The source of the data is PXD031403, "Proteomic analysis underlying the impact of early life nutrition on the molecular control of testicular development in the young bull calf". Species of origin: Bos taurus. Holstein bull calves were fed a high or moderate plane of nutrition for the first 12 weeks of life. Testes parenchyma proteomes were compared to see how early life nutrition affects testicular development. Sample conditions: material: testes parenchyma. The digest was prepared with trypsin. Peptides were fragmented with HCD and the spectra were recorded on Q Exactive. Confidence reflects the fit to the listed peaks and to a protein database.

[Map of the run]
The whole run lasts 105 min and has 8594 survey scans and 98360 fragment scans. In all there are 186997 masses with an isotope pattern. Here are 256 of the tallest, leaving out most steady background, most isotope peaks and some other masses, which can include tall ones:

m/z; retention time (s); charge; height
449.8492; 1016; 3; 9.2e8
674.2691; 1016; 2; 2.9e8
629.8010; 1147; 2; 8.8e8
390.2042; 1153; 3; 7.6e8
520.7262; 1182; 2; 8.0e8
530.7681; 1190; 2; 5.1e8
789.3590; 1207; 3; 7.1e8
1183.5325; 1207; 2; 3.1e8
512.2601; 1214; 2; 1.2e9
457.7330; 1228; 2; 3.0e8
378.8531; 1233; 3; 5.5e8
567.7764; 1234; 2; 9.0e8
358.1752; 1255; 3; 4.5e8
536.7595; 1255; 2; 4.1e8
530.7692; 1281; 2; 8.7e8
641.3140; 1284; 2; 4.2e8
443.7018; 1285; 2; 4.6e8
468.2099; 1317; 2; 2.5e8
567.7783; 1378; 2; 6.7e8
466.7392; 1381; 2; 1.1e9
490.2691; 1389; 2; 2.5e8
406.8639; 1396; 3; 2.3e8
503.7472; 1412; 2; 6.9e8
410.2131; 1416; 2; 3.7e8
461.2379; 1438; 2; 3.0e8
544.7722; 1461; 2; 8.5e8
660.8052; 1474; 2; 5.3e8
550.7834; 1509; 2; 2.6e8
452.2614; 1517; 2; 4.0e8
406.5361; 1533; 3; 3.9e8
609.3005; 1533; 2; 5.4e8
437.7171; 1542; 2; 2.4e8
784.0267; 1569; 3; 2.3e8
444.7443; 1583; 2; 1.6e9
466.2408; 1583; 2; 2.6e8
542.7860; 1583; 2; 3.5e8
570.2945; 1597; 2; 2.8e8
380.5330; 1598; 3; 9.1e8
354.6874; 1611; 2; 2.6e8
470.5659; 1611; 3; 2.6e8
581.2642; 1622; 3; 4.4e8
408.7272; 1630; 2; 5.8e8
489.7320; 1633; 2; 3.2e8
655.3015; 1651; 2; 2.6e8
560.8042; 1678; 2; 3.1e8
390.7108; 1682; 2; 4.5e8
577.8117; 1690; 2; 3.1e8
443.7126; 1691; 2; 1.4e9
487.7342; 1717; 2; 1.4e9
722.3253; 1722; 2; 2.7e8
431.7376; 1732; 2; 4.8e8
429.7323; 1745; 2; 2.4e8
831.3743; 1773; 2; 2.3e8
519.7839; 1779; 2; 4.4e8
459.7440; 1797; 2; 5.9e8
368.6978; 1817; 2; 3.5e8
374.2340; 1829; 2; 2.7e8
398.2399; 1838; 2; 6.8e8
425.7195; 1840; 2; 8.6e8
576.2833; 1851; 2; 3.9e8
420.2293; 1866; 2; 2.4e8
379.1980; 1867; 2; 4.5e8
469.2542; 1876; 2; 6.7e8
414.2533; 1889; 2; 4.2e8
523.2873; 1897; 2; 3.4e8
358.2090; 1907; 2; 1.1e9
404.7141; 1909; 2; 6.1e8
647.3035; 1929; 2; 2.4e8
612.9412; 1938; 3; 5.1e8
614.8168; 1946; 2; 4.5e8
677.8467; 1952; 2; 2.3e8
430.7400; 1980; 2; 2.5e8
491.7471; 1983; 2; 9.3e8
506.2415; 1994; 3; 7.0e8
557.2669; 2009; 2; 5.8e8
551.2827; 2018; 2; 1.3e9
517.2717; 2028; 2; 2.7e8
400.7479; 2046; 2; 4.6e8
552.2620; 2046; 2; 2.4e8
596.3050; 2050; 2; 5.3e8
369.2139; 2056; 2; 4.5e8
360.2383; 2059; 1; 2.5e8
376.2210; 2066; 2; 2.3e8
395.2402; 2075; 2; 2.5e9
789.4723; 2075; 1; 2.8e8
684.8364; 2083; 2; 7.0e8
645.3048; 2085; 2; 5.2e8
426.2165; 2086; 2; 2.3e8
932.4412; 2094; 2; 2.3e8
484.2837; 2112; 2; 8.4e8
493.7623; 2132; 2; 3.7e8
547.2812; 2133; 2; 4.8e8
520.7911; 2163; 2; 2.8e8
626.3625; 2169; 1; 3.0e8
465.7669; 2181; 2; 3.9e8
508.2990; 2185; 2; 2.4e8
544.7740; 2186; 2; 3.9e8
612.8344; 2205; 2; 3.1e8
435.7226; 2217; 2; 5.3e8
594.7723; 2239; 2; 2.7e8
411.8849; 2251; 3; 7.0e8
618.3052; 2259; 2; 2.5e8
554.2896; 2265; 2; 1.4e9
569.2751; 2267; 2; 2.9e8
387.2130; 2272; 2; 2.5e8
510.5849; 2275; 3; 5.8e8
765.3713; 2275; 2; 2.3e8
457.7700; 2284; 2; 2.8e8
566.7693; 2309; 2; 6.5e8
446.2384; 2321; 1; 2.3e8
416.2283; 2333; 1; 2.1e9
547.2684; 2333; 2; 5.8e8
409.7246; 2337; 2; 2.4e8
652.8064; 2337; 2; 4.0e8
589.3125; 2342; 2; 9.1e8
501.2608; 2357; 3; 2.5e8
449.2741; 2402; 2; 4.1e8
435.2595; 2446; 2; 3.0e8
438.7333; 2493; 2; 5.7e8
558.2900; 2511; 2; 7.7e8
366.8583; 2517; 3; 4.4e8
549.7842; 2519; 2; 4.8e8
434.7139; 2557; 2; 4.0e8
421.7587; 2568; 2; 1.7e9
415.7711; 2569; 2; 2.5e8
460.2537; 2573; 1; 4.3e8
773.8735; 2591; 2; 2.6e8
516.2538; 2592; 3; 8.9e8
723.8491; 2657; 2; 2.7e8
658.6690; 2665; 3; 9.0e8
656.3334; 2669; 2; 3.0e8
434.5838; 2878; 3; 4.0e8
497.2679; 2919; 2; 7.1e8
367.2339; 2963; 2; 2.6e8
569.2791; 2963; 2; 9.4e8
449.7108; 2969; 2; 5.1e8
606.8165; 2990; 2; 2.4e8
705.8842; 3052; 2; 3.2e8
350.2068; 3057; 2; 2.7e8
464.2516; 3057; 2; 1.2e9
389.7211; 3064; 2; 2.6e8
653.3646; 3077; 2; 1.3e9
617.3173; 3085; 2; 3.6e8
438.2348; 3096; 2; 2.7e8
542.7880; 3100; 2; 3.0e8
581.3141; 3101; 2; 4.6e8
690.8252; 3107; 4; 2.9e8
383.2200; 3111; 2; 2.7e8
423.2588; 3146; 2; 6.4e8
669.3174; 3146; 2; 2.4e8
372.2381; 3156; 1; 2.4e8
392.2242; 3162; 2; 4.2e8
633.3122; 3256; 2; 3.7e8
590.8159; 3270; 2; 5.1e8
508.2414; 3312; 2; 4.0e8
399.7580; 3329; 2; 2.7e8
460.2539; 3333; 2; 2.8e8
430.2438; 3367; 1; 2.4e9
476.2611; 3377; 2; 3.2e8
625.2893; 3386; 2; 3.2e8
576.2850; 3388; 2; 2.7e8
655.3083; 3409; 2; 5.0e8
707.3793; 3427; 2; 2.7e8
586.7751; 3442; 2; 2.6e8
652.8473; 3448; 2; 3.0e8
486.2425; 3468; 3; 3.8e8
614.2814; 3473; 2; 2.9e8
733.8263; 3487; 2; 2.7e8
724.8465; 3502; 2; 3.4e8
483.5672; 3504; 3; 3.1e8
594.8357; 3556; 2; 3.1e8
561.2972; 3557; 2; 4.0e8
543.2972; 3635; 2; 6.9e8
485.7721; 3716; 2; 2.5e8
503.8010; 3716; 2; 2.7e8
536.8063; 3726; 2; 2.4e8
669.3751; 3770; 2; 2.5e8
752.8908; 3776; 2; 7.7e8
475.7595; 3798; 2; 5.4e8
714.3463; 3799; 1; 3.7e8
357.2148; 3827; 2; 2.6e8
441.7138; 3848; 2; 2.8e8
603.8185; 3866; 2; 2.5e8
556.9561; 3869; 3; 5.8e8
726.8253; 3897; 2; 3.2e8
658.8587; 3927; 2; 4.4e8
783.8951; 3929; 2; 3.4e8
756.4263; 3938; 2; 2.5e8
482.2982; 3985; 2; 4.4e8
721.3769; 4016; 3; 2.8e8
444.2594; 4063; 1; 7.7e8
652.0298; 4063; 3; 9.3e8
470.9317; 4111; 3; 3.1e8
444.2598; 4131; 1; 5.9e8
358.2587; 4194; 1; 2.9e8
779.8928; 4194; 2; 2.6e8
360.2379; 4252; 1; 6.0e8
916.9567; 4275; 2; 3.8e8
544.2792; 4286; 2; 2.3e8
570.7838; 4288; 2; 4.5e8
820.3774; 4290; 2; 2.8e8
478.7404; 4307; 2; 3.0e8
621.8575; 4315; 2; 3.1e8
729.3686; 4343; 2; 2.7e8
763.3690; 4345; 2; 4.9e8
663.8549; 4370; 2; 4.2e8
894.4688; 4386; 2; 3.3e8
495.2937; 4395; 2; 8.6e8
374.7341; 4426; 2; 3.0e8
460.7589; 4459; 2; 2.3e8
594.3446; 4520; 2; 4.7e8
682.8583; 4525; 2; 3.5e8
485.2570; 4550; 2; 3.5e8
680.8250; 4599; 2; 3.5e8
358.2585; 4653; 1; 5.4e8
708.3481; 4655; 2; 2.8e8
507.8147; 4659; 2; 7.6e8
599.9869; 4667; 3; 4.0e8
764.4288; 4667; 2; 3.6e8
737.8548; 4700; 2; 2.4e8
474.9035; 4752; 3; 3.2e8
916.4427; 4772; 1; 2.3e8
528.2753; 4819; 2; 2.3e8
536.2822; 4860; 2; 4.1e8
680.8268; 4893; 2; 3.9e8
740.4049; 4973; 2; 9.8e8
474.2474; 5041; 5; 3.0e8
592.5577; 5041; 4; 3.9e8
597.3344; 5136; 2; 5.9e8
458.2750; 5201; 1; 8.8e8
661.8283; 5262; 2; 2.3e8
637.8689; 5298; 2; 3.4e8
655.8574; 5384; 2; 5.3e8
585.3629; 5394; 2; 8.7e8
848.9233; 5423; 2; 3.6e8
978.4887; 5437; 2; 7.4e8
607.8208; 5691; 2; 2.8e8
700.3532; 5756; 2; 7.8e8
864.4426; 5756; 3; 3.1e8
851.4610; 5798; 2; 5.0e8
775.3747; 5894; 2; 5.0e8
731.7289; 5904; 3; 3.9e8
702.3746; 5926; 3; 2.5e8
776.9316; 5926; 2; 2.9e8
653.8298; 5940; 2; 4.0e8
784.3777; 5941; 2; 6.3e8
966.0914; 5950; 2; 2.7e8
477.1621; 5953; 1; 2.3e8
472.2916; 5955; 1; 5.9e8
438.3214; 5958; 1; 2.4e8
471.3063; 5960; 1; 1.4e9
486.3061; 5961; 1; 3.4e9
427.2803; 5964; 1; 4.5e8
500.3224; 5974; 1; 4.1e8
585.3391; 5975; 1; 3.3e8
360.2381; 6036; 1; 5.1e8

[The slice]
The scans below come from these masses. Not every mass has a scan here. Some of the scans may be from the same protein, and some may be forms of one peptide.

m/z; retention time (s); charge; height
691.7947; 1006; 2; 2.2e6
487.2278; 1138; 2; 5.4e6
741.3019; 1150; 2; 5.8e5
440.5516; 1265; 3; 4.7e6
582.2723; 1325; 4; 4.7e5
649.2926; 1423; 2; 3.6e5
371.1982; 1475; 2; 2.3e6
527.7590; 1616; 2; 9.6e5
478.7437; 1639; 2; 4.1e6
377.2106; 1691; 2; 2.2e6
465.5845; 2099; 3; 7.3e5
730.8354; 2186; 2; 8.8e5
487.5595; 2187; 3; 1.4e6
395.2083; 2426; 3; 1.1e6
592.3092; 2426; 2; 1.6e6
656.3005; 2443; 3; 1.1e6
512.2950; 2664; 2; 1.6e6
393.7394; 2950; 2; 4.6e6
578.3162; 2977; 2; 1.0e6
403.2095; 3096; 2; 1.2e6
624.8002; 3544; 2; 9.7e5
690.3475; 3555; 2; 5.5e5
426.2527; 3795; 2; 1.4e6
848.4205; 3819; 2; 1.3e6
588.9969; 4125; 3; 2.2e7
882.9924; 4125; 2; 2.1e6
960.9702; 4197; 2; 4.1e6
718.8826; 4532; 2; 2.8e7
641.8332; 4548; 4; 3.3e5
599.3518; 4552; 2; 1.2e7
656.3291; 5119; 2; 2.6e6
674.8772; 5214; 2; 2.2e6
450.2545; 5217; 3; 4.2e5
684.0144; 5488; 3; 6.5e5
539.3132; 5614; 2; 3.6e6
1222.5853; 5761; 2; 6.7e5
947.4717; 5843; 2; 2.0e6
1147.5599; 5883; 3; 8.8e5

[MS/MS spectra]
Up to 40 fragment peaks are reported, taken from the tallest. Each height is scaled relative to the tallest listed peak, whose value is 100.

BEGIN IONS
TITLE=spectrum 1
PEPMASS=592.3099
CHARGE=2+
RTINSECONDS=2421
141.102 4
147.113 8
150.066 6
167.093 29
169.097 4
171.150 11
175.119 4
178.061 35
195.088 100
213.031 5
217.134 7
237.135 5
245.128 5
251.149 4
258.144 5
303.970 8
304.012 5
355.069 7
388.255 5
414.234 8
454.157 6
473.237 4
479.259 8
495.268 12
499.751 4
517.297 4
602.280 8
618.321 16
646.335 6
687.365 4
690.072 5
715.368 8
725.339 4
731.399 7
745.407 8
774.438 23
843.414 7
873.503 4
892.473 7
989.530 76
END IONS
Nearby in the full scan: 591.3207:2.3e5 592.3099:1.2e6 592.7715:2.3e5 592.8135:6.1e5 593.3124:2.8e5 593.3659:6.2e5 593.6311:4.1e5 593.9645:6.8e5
Call: GHPFVEELQK - 99%
From: Corrinoid adenosyltransferase MMAB (MMAB, Q58D49)
Annotation:
147.113	y1+
167.093	a2+
195.088	b2+
217.134	internal PF-CO
245.128	internal PF
258.144	y2-NH3+
388.255	y3+
473.237	internal PFVE
495.268	y8++
517.297	y4+
602.280	internal PFVEE
646.335	y5+
715.368	internal PFVEEL
745.407	y6+
892.473	y7+
989.530	y8+

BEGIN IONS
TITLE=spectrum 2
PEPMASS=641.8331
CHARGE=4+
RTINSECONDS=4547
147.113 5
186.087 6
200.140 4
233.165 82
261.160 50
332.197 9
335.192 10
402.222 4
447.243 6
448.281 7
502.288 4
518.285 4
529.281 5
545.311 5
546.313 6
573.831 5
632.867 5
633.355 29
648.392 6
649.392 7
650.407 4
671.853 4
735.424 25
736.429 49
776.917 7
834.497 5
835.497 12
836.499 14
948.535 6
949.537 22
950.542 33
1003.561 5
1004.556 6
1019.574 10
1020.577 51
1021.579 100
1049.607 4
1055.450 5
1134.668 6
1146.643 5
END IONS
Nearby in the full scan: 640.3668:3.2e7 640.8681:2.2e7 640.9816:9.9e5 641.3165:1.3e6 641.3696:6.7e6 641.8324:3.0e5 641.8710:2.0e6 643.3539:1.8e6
Call: VPLEELSEDPIVGHLGTSTEEGKK - 60%
From: tRNA (guanine-N(7)-)-methyltransferase (METTL1, Q2YDF1), if the peptide is right
Annotation:
147.113	y1+
518.285	y15+++
671.853	y13++
776.917	y15++
Further peaks fit a co-eluting peptide: FLANVSTVLTSK/2 at m/z 640.37, with b2+ 261.160, b3+ 332.197, y3+ 335.192, b5+ 545.311, y6+ 648.392, y7+ 735.424, y8+ 834.497, y9+ 948.535, y10+ 1019.574

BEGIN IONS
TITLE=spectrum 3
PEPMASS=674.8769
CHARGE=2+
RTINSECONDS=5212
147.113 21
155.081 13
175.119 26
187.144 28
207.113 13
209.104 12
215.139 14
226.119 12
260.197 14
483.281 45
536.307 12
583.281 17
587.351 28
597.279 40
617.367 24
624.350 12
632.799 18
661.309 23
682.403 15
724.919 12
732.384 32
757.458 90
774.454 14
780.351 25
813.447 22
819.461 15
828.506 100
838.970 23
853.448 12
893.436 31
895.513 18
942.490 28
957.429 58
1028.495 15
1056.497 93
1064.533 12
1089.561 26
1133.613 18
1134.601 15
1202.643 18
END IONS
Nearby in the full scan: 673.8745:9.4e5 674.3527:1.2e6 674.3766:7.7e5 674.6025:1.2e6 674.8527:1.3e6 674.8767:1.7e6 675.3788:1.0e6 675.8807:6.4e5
Call: DRLVTLDEFLK - 98%
From: Nucleobindin 2 (NUCB2, F6Q8A8)
Annotation:
147.113	y1+
260.197	y2+
536.307	y4+
617.367	y10++
813.447	b7+
942.490	b8+
1089.561	b9+
1202.643	b10+

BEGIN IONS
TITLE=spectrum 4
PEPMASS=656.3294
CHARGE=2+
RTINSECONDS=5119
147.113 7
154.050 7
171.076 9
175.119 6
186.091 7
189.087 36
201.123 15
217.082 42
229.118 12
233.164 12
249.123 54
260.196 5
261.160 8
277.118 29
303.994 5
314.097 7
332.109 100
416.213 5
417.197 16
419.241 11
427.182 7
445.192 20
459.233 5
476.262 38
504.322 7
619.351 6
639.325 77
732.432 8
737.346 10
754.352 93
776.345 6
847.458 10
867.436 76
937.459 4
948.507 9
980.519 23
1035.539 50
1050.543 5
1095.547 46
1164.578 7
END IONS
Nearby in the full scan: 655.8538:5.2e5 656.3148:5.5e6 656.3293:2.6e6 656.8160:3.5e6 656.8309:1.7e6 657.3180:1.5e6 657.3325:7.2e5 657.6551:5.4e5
Call: FESTDLDMLIK - 99%
From: Nucleobindin 2 (NUCB2, F6Q8A8)
Annotation:
147.113	y1+
249.123	a2+
260.196	y2+
277.118	b2+
417.197	internal STDL
504.322	y4+
619.351	y5+
732.432	y6+
847.458	y7+
948.507	y8+
1035.539	y9+
1164.578	y10+
Further peaks fit a co-eluting peptide: SEDLLDYGPFR/2 at m/z 656.31, with y1+ 175.119, b2+ 217.082, b3+ 332.109, y3+ 419.241, b4+ 445.192, y4+ 476.262, y5+ 639.325, y6+ 754.352, y7+ 867.436, y8+ 980.519, y9+ 1095.547

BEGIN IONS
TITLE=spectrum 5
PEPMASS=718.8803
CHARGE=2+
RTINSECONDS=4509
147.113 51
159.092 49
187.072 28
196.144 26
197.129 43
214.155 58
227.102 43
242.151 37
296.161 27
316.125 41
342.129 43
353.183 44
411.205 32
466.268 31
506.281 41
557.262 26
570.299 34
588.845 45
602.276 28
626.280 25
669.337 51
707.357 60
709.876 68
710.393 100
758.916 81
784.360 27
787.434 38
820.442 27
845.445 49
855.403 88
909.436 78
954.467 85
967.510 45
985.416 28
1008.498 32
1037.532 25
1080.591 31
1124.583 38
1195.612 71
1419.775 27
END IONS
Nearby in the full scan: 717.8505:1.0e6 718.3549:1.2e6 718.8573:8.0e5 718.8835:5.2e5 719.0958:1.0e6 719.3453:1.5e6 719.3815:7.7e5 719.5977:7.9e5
Call: QLAGLVADYYAPR - 99%
From: Alpha-N-acetylglucosaminidase (NAGLU, G3MXZ7)
Annotation:
214.155	a2+
242.151	b2+
296.161	b3-NH3+
353.183	b4-NH3+
466.268	b5-NH3+
506.281	y4+
669.337	y5+
709.876	precursor-H2O++
784.360	y6+
855.403	y7+
954.467	y8+
1124.583	y10+
1195.612	y11+

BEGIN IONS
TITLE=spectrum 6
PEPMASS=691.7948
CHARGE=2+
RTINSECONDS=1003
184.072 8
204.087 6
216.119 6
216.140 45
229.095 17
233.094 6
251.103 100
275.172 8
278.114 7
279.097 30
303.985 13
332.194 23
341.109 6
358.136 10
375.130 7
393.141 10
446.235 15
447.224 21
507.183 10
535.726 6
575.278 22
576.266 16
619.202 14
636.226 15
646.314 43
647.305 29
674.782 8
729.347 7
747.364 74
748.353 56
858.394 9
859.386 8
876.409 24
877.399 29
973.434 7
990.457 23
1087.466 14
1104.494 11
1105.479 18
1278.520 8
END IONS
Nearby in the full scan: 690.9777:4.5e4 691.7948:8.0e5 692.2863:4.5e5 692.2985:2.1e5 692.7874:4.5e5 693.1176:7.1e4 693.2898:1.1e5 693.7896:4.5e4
Call: DYNNETAENGGAK - 99%
From: High mobility group nucleosome binding domain 5 (HMGN5, A0A3Q1LWS9)
Annotation:
229.095	internal NN
251.103	a2+
275.172	y3+
278.114	internal YN
279.097	b2+
332.194	y4+
358.136	internal NNE
375.130	b3-H2O+
393.141	b3+
446.235	y5+
507.183	b4+
575.278	y6+
619.202	b5-NH3+
636.226	b5+
646.314	y7+
729.347	y8-H2O+
747.364	y8+
858.394	y9-H2O+
859.386	y9-NH3+
876.409	y9+
990.457	y10+
1087.466	y11-NH3+
1104.494	y11+

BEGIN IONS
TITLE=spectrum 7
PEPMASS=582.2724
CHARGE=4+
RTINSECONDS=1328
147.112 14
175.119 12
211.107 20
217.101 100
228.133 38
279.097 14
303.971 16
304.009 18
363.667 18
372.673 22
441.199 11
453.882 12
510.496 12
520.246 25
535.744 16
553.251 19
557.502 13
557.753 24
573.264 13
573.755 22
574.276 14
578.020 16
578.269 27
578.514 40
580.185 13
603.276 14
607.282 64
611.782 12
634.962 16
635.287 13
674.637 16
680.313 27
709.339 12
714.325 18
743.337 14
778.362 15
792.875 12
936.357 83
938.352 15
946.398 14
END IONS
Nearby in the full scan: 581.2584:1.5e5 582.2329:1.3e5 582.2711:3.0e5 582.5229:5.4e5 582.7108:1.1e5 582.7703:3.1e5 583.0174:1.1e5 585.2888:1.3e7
Call: VSTHDQELGHLNNHHSGGGSSR - 90%
From: EMILIN-1 (EMILIN1, E1BLS8)
Annotation:
175.119	y1+
363.667	y8-H2O++
372.673	y8++
441.199	y9++
453.882	y13+++
520.246	y6+
535.744	y20++++
557.502	y21++++
557.753	y21++++ isotope
578.020	precursor-NH3++++
578.269	precursor-NH3++++ isotope
578.514	precursor-NH3++++ 2nd isotope
603.276	y12-NH3++
607.282	y7+
611.782	y12++
680.313	y13++
714.325	b13-H2O++

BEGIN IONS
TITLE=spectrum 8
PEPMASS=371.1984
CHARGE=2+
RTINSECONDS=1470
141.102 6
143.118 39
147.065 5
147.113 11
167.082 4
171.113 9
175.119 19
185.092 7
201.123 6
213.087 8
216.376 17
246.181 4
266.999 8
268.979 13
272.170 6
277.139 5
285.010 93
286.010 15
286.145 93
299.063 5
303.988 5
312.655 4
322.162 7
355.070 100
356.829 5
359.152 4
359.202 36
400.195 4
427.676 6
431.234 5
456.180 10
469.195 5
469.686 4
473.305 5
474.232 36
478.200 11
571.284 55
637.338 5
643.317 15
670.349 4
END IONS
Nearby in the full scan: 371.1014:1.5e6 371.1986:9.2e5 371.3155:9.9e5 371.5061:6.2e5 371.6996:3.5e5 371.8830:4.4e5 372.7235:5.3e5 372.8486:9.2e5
Call: GLPDSPR - 98%
From: Metaxin-1 (MTX1, A0A3Q1LXL8)
Annotation:
143.118	a2+
167.082	internal SP-H2O
171.113	b2+
175.119	y1+
185.092	internal SP
213.087	internal PD
272.170	y2+
277.139	y5-H2O++
286.145	y5++
359.202	y3+
474.232	y4+
571.284	y5+

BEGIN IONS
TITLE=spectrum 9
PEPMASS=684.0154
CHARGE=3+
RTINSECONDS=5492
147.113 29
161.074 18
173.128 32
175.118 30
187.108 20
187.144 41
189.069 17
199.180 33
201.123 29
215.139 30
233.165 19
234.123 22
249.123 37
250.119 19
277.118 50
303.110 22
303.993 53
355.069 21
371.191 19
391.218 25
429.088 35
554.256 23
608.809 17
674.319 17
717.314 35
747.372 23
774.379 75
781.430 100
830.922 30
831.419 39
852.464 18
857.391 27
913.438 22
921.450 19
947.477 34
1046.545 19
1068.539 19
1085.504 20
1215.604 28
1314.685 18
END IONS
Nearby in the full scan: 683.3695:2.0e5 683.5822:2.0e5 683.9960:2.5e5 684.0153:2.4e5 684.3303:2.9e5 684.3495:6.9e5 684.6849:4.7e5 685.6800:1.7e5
Call: EFLLSLDDAVDETEAVKR - 90%
From: Serrate RNA effector molecule homolog (SRRT, A4IFB1)
Annotation:
175.118	y1+
249.123	a2+
277.118	b2+
674.319	y12++
774.379	y14++
830.922	y15++
831.419	y15++ isotope
947.477	y8+
1046.545	y9+

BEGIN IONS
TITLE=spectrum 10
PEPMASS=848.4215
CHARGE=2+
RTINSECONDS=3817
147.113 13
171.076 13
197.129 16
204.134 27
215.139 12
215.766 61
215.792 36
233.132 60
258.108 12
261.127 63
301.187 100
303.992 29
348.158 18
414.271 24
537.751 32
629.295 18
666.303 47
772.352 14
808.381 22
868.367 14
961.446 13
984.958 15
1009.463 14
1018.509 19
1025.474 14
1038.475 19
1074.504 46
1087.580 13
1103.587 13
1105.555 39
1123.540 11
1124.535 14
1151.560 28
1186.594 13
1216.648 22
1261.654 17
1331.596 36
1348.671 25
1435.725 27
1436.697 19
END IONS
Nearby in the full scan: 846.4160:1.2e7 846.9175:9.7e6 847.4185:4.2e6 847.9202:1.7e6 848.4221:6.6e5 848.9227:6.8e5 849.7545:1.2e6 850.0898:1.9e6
Call: M[Oxidation]LSSGVC[Carbamidomethyl]TSTIQ[Deamidated]LPGK - 90%
From: NADP-retinol dehydrogenase (RDH11, A0AAA9T8I6)
Annotation:
147.113	y1+
197.129	b2-CH4SO+
204.134	y2+
215.139	internal TI
233.132	a2+
261.127	b2+
301.187	y3+
348.158	b3+
414.271	y4+
1105.555	y10+
1261.654	y12+
1348.671	y13+
1435.725	y14+

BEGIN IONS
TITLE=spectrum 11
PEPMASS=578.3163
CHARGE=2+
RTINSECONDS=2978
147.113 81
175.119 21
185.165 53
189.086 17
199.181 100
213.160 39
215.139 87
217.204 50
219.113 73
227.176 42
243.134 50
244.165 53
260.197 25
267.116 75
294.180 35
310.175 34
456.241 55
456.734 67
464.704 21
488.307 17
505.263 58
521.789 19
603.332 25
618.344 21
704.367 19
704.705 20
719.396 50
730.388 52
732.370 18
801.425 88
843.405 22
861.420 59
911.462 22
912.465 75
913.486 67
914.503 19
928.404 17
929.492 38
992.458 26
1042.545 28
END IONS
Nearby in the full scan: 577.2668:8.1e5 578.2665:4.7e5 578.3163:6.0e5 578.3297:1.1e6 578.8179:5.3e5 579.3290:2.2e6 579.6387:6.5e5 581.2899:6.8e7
Call: IEEEANIIPK - 90%
From: AT-rich interactive domain-containing protein 4B (ARID4B, A0A3Q1MC43)
Annotation:
147.113	y1+
215.139	a2+
243.134	b2+
244.165	y2+
912.465	b8+
1042.545	y9+

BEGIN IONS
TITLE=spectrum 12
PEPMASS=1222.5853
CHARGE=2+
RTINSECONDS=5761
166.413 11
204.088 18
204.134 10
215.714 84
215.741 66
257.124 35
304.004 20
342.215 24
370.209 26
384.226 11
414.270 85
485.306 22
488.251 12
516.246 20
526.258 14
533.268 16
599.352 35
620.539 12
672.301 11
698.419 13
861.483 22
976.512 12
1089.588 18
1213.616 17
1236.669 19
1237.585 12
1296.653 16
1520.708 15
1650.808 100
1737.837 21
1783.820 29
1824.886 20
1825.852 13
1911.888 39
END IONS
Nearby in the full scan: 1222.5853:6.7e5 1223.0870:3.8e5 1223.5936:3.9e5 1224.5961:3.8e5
Call: AANLYSSSPDSDFLDYVNAPIGK - 99%
From: Hydroxyacid-oxoacid transhydrogenase, mitochondrial (ADHFE1, A6QP15)
Annotation:
204.134	y2+
257.124	b3+
342.215	a4+
370.209	b4+
414.270	y4+
485.306	y5+
516.246	b5-NH3+
533.268	b5+
599.352	y6+
698.419	y7+
861.483	y8+
976.512	y9+
1089.588	y10+
1236.669	y11+
1650.808	y15+
1737.837	y16+
1824.886	y17+
1911.888	y18+

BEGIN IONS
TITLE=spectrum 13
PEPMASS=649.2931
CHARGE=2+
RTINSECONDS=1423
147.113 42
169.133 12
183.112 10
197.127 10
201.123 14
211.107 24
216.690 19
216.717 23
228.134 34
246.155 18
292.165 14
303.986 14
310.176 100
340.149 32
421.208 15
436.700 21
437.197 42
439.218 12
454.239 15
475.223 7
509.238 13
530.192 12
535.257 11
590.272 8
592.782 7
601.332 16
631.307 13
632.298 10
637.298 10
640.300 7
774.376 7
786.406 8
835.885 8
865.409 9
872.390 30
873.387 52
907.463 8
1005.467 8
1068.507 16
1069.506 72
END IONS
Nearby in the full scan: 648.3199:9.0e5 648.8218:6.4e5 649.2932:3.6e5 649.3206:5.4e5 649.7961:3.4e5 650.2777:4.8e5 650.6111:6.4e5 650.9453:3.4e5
Call: EVGM[Oxidation]DLQSM[Oxidation]GAK - 80%
From: Hydroxyacid-oxoacid transhydrogenase, mitochondrial (ADHFE1, A6QP15), if the peptide is right
Annotation:
147.113	y1+
201.123	a2+
211.107	b2-H2O+
509.238	y5+
530.192	b5-H2O+
637.298	y6+
865.409	y8+
1005.467	y10-CH4SO+

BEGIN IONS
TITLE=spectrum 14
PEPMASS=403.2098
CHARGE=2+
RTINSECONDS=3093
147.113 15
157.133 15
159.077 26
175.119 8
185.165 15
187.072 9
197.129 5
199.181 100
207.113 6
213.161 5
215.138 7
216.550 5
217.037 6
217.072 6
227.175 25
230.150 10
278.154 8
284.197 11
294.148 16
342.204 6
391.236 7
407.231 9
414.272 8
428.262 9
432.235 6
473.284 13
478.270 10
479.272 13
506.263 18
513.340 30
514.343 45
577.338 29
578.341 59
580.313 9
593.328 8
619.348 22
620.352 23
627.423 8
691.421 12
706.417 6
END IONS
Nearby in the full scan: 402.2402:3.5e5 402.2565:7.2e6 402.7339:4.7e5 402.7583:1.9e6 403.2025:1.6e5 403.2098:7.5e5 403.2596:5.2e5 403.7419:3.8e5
Call: DAIDLMK - 99%
From: Biphenyl hydrolase like (BPHL, F1MFG7)
Annotation:
147.113	y1+
159.077	a2+
187.072	b2+
278.154	y2+
391.236	y3+
506.263	y4+
619.348	y5+

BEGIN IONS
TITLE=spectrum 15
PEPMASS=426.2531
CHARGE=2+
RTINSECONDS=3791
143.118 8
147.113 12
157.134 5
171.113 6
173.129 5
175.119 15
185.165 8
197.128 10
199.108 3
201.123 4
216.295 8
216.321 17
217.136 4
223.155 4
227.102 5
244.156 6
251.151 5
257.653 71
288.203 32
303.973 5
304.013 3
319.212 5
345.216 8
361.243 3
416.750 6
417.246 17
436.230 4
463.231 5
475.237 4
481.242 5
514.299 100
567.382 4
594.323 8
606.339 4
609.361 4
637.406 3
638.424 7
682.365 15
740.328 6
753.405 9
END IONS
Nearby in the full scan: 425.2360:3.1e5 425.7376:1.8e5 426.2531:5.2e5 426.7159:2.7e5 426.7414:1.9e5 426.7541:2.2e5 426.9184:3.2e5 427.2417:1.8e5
Call: [Gln->pyro-Glu]-QLLPLER - 85%
From: calcium/calmodulin-dependent protein kinase (CAMKK1, E1BIP3)
Annotation:
175.119	y1+
197.128	a2+
257.653	y4++
417.246	y3+
514.299	y4+
609.361	y5-H2O+

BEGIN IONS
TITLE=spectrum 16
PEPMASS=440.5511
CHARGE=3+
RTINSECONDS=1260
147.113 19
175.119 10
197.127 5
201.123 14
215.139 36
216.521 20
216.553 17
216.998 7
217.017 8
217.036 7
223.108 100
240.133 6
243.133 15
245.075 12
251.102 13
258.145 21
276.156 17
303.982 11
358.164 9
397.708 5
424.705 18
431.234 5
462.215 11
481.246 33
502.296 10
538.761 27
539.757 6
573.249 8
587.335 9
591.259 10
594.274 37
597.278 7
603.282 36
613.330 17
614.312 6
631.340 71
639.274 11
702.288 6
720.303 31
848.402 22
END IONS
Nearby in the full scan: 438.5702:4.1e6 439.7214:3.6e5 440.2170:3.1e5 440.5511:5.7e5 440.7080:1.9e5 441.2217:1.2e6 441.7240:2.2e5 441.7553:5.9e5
Call: IEDIKEEGEEK isolated at M+1 - 99%
From: High mobility group nucleosome binding domain 5 (HMGN5, A0A3Q1LWS9)
Annotation:
147.113	y1+
215.139	a2+
243.133	b2+
245.075	internal ED
258.145	y2-H2O+
276.156	y2+
358.164	b3+
424.705	y7++
462.215	y4+
481.246	y8++
538.761	y9++
573.249	y5-H2O+
591.259	y5+
594.274	y10-H2O++
603.282	y10++
702.288	y6-H2O+
720.303	y6+
848.402	y7+

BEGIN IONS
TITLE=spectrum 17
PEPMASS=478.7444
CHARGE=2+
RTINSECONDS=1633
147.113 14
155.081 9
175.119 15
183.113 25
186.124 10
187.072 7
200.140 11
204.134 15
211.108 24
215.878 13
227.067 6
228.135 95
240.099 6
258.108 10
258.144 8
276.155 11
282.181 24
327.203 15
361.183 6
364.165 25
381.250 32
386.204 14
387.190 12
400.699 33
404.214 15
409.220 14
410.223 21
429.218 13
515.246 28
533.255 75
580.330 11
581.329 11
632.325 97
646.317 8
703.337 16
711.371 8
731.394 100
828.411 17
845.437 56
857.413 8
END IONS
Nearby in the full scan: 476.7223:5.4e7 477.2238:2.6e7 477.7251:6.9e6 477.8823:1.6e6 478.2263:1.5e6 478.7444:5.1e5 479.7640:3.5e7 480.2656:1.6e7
Call: VGPGLGDGER - 90%
From: Serrate RNA effector molecule homolog (SRRT, A4IFB1)
Annotation:
175.119	y1+
361.183	y3+
400.699	y8++
646.317	y6+
703.337	y7+
857.413	y9+

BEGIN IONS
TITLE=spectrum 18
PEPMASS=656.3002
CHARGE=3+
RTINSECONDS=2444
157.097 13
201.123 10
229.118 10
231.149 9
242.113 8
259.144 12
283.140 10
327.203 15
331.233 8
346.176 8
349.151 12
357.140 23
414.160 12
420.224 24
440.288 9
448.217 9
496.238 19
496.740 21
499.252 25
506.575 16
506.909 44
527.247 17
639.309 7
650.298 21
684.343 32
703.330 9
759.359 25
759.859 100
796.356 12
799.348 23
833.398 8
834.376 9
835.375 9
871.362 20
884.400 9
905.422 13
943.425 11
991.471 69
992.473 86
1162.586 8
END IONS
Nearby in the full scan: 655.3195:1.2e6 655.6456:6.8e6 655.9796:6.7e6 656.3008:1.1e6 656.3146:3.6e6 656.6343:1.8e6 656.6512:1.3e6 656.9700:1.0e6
Call: QAAVSETEAHFYEQNSR - 90%
From: Alpha-N-acetylglucosaminidase (NAGLU, G3MXZ7)
Annotation:
650.298	precursor-H2O+++
796.356	y6+
799.348	y13++
884.400	y15++
943.425	y7+

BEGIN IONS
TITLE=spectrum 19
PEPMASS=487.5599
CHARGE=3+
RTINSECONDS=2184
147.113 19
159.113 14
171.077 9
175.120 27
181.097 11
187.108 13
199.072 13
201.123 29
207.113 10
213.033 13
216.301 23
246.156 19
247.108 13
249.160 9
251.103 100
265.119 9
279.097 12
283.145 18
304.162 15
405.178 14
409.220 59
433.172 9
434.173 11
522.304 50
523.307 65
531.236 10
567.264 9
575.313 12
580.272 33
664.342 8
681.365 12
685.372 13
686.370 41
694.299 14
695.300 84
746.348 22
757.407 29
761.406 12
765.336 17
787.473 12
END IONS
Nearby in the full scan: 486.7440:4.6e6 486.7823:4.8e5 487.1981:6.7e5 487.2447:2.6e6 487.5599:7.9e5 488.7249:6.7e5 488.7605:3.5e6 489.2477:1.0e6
Call: FYQSGLAYC[Carbamidomethyl]HSK - 90%
From: NADP-retinol dehydrogenase (RDH11, A0AAA9T8I6)
Annotation:
147.113	y1+
283.145	a2+
531.236	y4+
567.264	y10-NH3++
694.299	y5+
765.336	y6+

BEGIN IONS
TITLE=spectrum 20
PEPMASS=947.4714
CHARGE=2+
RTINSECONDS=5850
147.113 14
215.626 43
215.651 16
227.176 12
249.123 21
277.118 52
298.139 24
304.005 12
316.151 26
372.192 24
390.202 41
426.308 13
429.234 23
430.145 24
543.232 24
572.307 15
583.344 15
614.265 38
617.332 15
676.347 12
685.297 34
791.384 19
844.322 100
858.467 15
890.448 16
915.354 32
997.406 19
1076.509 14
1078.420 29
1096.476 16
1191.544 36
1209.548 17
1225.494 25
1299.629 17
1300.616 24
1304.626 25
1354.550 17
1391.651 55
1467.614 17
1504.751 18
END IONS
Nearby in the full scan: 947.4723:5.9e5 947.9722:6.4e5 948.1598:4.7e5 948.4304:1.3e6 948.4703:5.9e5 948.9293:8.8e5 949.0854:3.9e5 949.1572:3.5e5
Against scan 9, this peptide measures about 156.10 Da lighter. The peaks in common include that scan's b2+. Moved by the same mass: that scan's y8+ to 791.384 (y7+ here), y9+ to 890.448 (y8+ here).
Call: EFLLSLDDAVDETEAVK - 99%
From: Serrate RNA effector molecule homolog (SRRT, A4IFB1)
Annotation:
147.113	y1+
249.123	a2+
277.118	b2+
298.139	internal SLD-H2O
316.151	internal SLD
372.192	b3-H2O+
390.202	b3+
429.234	y4-NH3+
572.307	b5-H2O+
676.347	y6+
791.384	y7+
890.448	y8+
1076.509	y10+
1191.544	y11+
1304.626	y12+
1391.651	y13+
1504.751	y14+

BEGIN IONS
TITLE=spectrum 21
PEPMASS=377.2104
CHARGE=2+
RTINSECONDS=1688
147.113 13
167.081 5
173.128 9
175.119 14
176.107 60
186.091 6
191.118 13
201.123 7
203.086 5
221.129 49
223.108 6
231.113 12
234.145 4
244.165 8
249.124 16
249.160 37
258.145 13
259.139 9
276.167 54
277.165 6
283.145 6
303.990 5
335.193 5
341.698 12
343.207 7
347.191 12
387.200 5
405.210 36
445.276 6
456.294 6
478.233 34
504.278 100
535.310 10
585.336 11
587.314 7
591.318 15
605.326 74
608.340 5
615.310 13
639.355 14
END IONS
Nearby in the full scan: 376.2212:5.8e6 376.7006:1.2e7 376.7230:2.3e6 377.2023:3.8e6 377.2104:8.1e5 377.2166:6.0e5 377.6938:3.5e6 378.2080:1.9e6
Call: AFTVSTK - 90%
From: NPC intracellular cholesterol transporter 1 (NPC1, A0A3Q1NDF8)
Annotation:
147.113	y1+
191.118	a2+
335.193	y3+
341.698	y6++
535.310	y5+

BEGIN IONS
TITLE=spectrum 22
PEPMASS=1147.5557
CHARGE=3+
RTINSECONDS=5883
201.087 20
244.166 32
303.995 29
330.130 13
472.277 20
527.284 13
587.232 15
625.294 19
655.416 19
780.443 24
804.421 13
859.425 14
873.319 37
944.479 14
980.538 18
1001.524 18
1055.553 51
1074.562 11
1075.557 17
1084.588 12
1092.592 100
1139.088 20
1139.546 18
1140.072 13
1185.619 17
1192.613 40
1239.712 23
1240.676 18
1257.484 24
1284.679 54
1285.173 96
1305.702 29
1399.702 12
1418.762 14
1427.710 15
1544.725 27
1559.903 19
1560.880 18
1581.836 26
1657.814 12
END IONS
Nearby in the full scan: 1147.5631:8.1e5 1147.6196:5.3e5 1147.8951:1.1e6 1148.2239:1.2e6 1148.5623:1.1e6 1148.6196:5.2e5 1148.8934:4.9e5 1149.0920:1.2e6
Call: AEEAGEGGGDPTGEPGAGGGVEPSLEHLLDIQGLPK - 90%
From: Transmembrane and ubiquitin like domain containing 2 (TMUB2, A0AAA9TZX2)
Annotation:
201.087	b2+
244.166	y2+
330.130	b3+
587.232	b6+
655.416	y6+
780.443	y14++
873.319	b10+
1092.592	y22++
1185.619	y24++
1257.484	b14+
1284.679	y26++
1285.173	y26++ isotope
1427.710	y30++
1559.903	y14+

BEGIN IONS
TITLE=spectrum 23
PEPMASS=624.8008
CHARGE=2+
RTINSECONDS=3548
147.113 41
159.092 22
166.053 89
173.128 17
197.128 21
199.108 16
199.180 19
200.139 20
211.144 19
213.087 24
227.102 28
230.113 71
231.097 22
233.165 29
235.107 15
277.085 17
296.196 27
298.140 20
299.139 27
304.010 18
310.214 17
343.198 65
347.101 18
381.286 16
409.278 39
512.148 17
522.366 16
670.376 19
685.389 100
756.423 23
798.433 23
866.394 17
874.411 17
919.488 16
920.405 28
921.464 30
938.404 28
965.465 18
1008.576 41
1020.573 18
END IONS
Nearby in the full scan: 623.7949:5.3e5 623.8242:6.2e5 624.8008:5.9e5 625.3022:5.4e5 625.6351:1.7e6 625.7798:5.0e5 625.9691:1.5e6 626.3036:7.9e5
Call: LPVVISQC[Carbamidomethyl]GEM[Oxidation] - 99%
From: Peptidyl-prolyl cis-trans isomerase H (PPIH, Q0P5D0)
Annotation:
166.053	y1+
211.144	b2+
231.097	y2-CH4SO+
277.085	y2-H2O+
310.214	b3+
381.286	a4+
409.278	b4+
512.148	y4+
522.366	b5+

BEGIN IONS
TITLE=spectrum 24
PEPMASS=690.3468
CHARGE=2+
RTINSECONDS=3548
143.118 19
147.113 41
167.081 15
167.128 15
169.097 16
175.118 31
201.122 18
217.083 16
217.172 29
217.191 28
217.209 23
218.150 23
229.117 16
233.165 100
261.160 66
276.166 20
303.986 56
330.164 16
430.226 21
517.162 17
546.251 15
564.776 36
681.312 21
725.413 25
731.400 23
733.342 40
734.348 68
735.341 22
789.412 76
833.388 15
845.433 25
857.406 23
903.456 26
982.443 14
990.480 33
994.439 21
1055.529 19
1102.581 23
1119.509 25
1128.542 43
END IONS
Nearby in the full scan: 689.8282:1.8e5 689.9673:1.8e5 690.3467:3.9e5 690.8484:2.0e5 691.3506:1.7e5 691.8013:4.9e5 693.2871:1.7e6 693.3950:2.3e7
Call: FLESNPVM[Oxidation]IDAK - 99%
From: DNA (cytosine-5)-methyltransferase 3A (DNMT3A, F1MPD5)
Annotation:
147.113	y1+
201.122	y2-NH3+
218.150	y2+
233.165	a2+
261.160	b2+
330.164	internal LES
725.413	y7-CH4SO+
789.412	y7+
903.456	y8+
990.480	y9+
1055.529	y10-CH4SO+

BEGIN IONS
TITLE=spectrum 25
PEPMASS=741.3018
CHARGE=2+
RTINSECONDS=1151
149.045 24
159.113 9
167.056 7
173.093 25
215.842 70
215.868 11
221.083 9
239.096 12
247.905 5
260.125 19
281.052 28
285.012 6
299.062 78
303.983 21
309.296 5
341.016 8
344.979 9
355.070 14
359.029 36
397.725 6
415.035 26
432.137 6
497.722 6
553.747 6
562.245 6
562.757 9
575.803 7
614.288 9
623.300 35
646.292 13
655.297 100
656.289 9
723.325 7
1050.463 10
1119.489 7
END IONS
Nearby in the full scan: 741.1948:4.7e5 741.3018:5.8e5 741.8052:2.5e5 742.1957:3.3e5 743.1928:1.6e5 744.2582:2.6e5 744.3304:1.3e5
Call: no peptide assigned

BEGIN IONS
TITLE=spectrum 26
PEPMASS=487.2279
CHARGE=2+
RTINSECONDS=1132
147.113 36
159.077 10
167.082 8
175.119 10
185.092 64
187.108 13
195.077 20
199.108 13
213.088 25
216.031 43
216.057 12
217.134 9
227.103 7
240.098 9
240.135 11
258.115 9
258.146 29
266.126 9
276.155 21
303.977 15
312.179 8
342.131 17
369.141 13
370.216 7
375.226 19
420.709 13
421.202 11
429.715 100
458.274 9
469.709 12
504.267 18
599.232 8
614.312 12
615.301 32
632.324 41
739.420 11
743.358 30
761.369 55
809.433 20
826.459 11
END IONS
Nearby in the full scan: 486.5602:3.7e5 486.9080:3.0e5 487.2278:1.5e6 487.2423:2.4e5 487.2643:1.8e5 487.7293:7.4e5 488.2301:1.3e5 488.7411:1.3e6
Call: DPEQEVEK - 99%
From: Serrate RNA effector molecule homolog (SRRT, A4IFB1)
Annotation:
147.113	y1+
185.092	a2+
195.077	b2-H2O+
199.108	internal PE-CO
213.088	b2+
227.103	internal PE
258.146	y2-H2O+
276.155	y2+
342.131	b3+
375.226	y3+
420.709	y7-H2O++
421.202	y7-NH3++
429.715	y7++
504.267	y4+
599.232	b5+
614.312	y5-H2O+
615.301	y5-NH3+
632.324	y5+
743.358	y6-H2O+
761.369	y6+

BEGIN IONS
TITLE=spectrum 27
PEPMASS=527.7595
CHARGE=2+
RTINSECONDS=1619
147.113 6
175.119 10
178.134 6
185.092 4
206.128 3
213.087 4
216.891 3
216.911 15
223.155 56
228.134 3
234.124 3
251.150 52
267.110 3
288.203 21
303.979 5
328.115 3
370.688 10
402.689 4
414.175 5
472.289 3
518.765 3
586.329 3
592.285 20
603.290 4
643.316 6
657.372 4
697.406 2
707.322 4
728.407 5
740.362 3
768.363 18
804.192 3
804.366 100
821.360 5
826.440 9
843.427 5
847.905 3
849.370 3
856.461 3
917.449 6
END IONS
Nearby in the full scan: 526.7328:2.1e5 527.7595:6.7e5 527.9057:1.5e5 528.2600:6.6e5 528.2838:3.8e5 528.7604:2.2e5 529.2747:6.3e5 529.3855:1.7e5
Call: HLPDGSIC[Carbamidomethyl]R - 99%
From: Biphenyl hydrolase like (BPHL, F1MFG7)
Annotation:
175.119	y1+
223.155	a2+
251.150	b2+
402.689	y7++
592.285	y5+
804.366	y7+
917.449	y8+
Further peaks fit a co-eluting peptide: DPDAANSPIR/2 at m/z 528.26, with b2+ 213.087, y2+ 288.203, b3+ 328.115, y4+ 472.289, y5+ 586.329, y7+ 728.407, y8+ 843.427

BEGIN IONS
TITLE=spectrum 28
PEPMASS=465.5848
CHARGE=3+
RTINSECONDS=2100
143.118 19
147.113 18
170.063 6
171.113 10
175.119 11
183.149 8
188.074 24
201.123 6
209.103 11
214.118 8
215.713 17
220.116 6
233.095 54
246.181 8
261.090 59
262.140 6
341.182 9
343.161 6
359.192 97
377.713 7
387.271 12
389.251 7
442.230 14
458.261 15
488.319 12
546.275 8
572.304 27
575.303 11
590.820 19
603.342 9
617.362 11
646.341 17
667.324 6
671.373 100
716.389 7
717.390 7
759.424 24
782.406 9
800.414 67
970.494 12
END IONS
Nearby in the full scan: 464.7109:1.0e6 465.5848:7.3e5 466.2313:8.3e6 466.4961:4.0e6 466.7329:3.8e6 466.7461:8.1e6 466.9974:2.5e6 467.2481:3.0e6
Call: SVHPGTVNSELVR - 50%
From: NADP-retinol dehydrogenase (RDH11, A0AAA9T8I6), if the peptide is right
Annotation:
175.119	y1+
359.192	y6++
387.271	y3+
603.342	y5+
717.390	y6+

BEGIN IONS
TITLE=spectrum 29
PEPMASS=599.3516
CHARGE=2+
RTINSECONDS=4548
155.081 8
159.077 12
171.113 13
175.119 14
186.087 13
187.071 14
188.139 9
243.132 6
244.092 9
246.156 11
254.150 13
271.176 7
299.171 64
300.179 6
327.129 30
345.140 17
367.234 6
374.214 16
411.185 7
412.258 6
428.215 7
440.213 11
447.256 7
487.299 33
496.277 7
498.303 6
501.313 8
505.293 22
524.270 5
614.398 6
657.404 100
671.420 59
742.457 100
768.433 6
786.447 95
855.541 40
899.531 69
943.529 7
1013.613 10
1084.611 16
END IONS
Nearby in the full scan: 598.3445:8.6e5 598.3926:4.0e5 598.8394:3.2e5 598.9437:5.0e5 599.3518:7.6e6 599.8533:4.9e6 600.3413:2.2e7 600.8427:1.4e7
Call: LGQLEGLLQAR - 99%
From: EMILIN-1 (EMILIN1, E1BLS8)
Annotation:
159.077	internal EG-CO
171.113	b2+
175.119	y1+
186.087	internal GQ
187.071	internal EG
243.132	internal LE
246.156	y2+
271.176	a3+
299.171	b3+
374.214	y3+
412.258	b4+
428.215	internal GQLE
487.299	y4+
505.293	y9-H2O++
524.270	b5-NH3+
657.404	y6+
768.433	y7-H2O+
786.447	y7+
899.531	y8+
1084.611	y10+

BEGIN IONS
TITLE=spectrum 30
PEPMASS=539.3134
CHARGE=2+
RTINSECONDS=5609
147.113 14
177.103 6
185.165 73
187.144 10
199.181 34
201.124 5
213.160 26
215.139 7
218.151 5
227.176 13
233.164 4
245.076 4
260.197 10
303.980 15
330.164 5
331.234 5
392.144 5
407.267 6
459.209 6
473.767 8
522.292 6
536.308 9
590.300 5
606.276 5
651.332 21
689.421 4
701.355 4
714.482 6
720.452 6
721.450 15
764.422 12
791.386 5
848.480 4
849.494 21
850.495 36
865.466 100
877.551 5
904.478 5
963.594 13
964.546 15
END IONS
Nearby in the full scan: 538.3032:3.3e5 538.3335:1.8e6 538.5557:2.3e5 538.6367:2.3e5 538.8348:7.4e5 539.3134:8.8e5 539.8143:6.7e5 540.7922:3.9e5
Compared with scan 3, this peptide measures about 271.13 Da lighter. Recurring here: that scan's y1+, y2+ and y4+.
Call: LVTLDEFLK - 99%
From: Nucleobindin 2 (NUCB2, F6Q8A8)
Annotation:
147.113	y1+
185.165	a2+
187.144	internal TL-CO
201.124	internal VT
213.160	b2+
215.139	internal TL
245.076	internal DE
260.197	y2+
330.164	internal TLD
392.144	internal DEF
407.267	y3+
459.209	internal TLDE
473.767	y8-H2O++
536.308	y4+
651.332	y5+
764.422	y6+
865.466	y7+
964.546	y8+

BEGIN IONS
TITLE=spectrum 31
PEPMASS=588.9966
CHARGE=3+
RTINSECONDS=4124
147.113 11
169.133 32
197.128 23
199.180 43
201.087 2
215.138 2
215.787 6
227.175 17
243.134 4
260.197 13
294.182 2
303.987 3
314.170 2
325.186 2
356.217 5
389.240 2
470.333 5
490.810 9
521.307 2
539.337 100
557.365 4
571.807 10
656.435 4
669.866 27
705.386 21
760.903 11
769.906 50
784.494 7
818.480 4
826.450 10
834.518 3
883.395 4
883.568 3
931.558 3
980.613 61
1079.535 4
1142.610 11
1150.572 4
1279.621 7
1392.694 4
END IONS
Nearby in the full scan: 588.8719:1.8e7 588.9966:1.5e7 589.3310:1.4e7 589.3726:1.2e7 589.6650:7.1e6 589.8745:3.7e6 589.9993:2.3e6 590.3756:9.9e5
Call: IIEAPVPEREIEEIK - 99%
From: High mobility group nucleosome binding domain 5 (HMGN5, A0A3Q1LWS9)
Annotation:
147.113	y1+
199.180	a2+
201.087	internal EA
215.138	internal IE-CO
227.175	b2+
243.134	internal IE
260.197	y2+
314.170	internal IEA
356.217	b3+
389.240	y3+
571.807	y9++
669.866	y11++
705.386	y12++
760.903	y13-H2O++
769.906	y13++
826.450	y14++
1142.610	y9+
Further peaks fit a co-eluting peptide: VPPVQVSPLIK/2 at m/z 588.87, with b2+ 197.128, b3+ 294.182, y4+ 470.333, b5+ 521.307, y5+ 557.365, y6+ 656.435, y7+ 784.494, y9+ 980.613

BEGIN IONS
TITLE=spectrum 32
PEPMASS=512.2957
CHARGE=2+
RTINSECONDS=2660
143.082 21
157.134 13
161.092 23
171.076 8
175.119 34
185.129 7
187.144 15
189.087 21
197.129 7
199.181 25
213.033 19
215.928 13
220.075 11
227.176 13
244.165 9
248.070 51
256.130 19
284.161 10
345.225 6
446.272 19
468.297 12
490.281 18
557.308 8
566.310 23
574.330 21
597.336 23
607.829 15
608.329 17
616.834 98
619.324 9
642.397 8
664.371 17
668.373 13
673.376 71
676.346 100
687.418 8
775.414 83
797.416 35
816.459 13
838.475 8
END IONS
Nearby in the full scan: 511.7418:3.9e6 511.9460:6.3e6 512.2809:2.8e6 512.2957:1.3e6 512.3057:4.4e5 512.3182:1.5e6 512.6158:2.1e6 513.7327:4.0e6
Call: IIEAPVPER - 99%
From: High mobility group nucleosome binding domain 5 (HMGN5, A0A3Q1LWS9)
Annotation:
175.119	y1+
199.181	a2+
227.176	b2+
597.336	y5+
668.373	y6+
797.416	y7+
Further peaks fit a co-eluting peptide: SC[Carbamidomethyl]VGEMLAR/2 at m/z 511.74, with b2+ 248.070, y4+ 490.281, y5+ 619.324, y6+ 676.346, y7+ 775.414

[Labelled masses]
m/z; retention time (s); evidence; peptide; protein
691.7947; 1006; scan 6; DYNNETAENGGAK; HMGN5
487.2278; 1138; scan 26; DPEQEVEK; SRRT
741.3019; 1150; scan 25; unassigned; -
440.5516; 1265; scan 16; IEDIKEEGEEK isolated at M+1; HMGN5
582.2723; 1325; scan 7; VSTHDQELGHLNNHHSGGGSSR; EMILIN1
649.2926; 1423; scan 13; EVGM[Oxidation]DLQSM[Oxidation]GAK (uncertain); ADHFE1, if the peptide is right
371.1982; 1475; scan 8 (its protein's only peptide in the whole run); GLPDSPR; MTX1 (rests on one peptide)
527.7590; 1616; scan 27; HLPDGSIC[Carbamidomethyl]R; BPHL
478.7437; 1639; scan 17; VGPGLGDGER; SRRT
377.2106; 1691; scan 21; AFTVSTK; NPC1
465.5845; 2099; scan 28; SVHPGTVNSELVR (only a guess); RDH11, if the peptide is right
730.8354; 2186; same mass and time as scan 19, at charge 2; FYQSGLAYC[Carbamidomethyl]HSK; RDH11
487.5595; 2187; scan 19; FYQSGLAYC[Carbamidomethyl]HSK; RDH11
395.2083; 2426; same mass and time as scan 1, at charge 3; GHPFVEELQK; MMAB
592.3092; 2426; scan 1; GHPFVEELQK; MMAB
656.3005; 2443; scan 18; QAAVSETEAHFYEQNSR; NAGLU
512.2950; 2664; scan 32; IIEAPVPER; HMGN5
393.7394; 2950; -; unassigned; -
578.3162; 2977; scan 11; IEEEANIIPK; ARID4B
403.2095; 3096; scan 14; DAIDLMK; BPHL
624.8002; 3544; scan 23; LPVVISQC[Carbamidomethyl]GEM[Oxidation]; PPIH
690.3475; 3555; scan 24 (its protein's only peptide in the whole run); FLESNPVM[Oxidation]IDAK; DNMT3A (rests on one peptide)
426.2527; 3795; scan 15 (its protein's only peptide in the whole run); [Gln->pyro-Glu]-QLLPLER; CAMKK1 (rests on one peptide)
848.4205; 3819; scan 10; M[Oxidation]LSSGVC[Carbamidomethyl]TSTIQ[Deamidated]LPGK; RDH11
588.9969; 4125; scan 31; IIEAPVPEREIEEIK; HMGN5
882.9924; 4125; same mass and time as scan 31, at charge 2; IIEAPVPEREIEEIK; HMGN5
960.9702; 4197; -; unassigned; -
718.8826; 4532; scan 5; QLAGLVADYYAPR; NAGLU
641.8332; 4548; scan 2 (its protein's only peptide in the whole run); VPLEELSEDPIVGHLGTSTEEGKK (uncertain); METTL1, if the peptide is right (rests on one peptide)
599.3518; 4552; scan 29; LGQLEGLLQAR; EMILIN1
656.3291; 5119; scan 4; FESTDLDMLIK; NUCB2
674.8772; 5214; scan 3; DRLVTLDEFLK; NUCB2
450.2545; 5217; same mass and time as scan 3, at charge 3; DRLVTLDEFLK; NUCB2
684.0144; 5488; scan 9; EFLLSLDDAVDETEAVKR; SRRT
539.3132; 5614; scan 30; LVTLDEFLK; NUCB2
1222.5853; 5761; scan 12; AANLYSSSPDSDFLDYVNAPIGK; ADHFE1
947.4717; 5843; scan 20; EFLLSLDDAVDETEAVK; SRRT
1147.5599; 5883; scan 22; AEEAGEGGGDPTGEPGAGGGVEPSLEHLLDIQGLPK; TMUB2

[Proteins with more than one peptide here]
- Scans 3, 4 and 30: 3 peptides of Nucleobindin 2 (NUCB2, F6Q8A8). These scans cover residues 164-174 and 324-334 of its 429 residues.
- Scans 5 and 18: 2 peptides of Alpha-N-acetylglucosaminidase (NAGLU, G3MXZ7). These scans cover residues 627-643 and 662-674 of its 741 residues.
- Scans 6, 16, 31 and 32: 4 peptides of High mobility group nucleosome binding domain 5 (HMGN5, A0A3Q1LWS9). These scans cover residues 73-100 and 104-114 of its 299 residues.
- Scans 7 and 29: 2 peptides of EMILIN-1 (EMILIN1, E1BLS8). These scans cover residues 264-285 and 577-587 of its 1026 residues.
- Scans 9, 17, 20 and 26: 4 peptides of Serrate RNA effector molecule homolog (SRRT, A4IFB1). These scans cover residues 154-171, 291-300 and 692-699 of its 876 residues.
- Scans 10 and 19: 2 peptides of NADP-retinol dehydrogenase (RDH11, A0AAA9T8I6). These scans cover residues 144-159 and 312-323 of its 459 residues. Scan 28 may belong here too.
- Scans 14 and 27: 2 peptides of Biphenyl hydrolase like (BPHL, F1MFG7). These scans cover residues 132-138 and 230-238 of its 303 residues.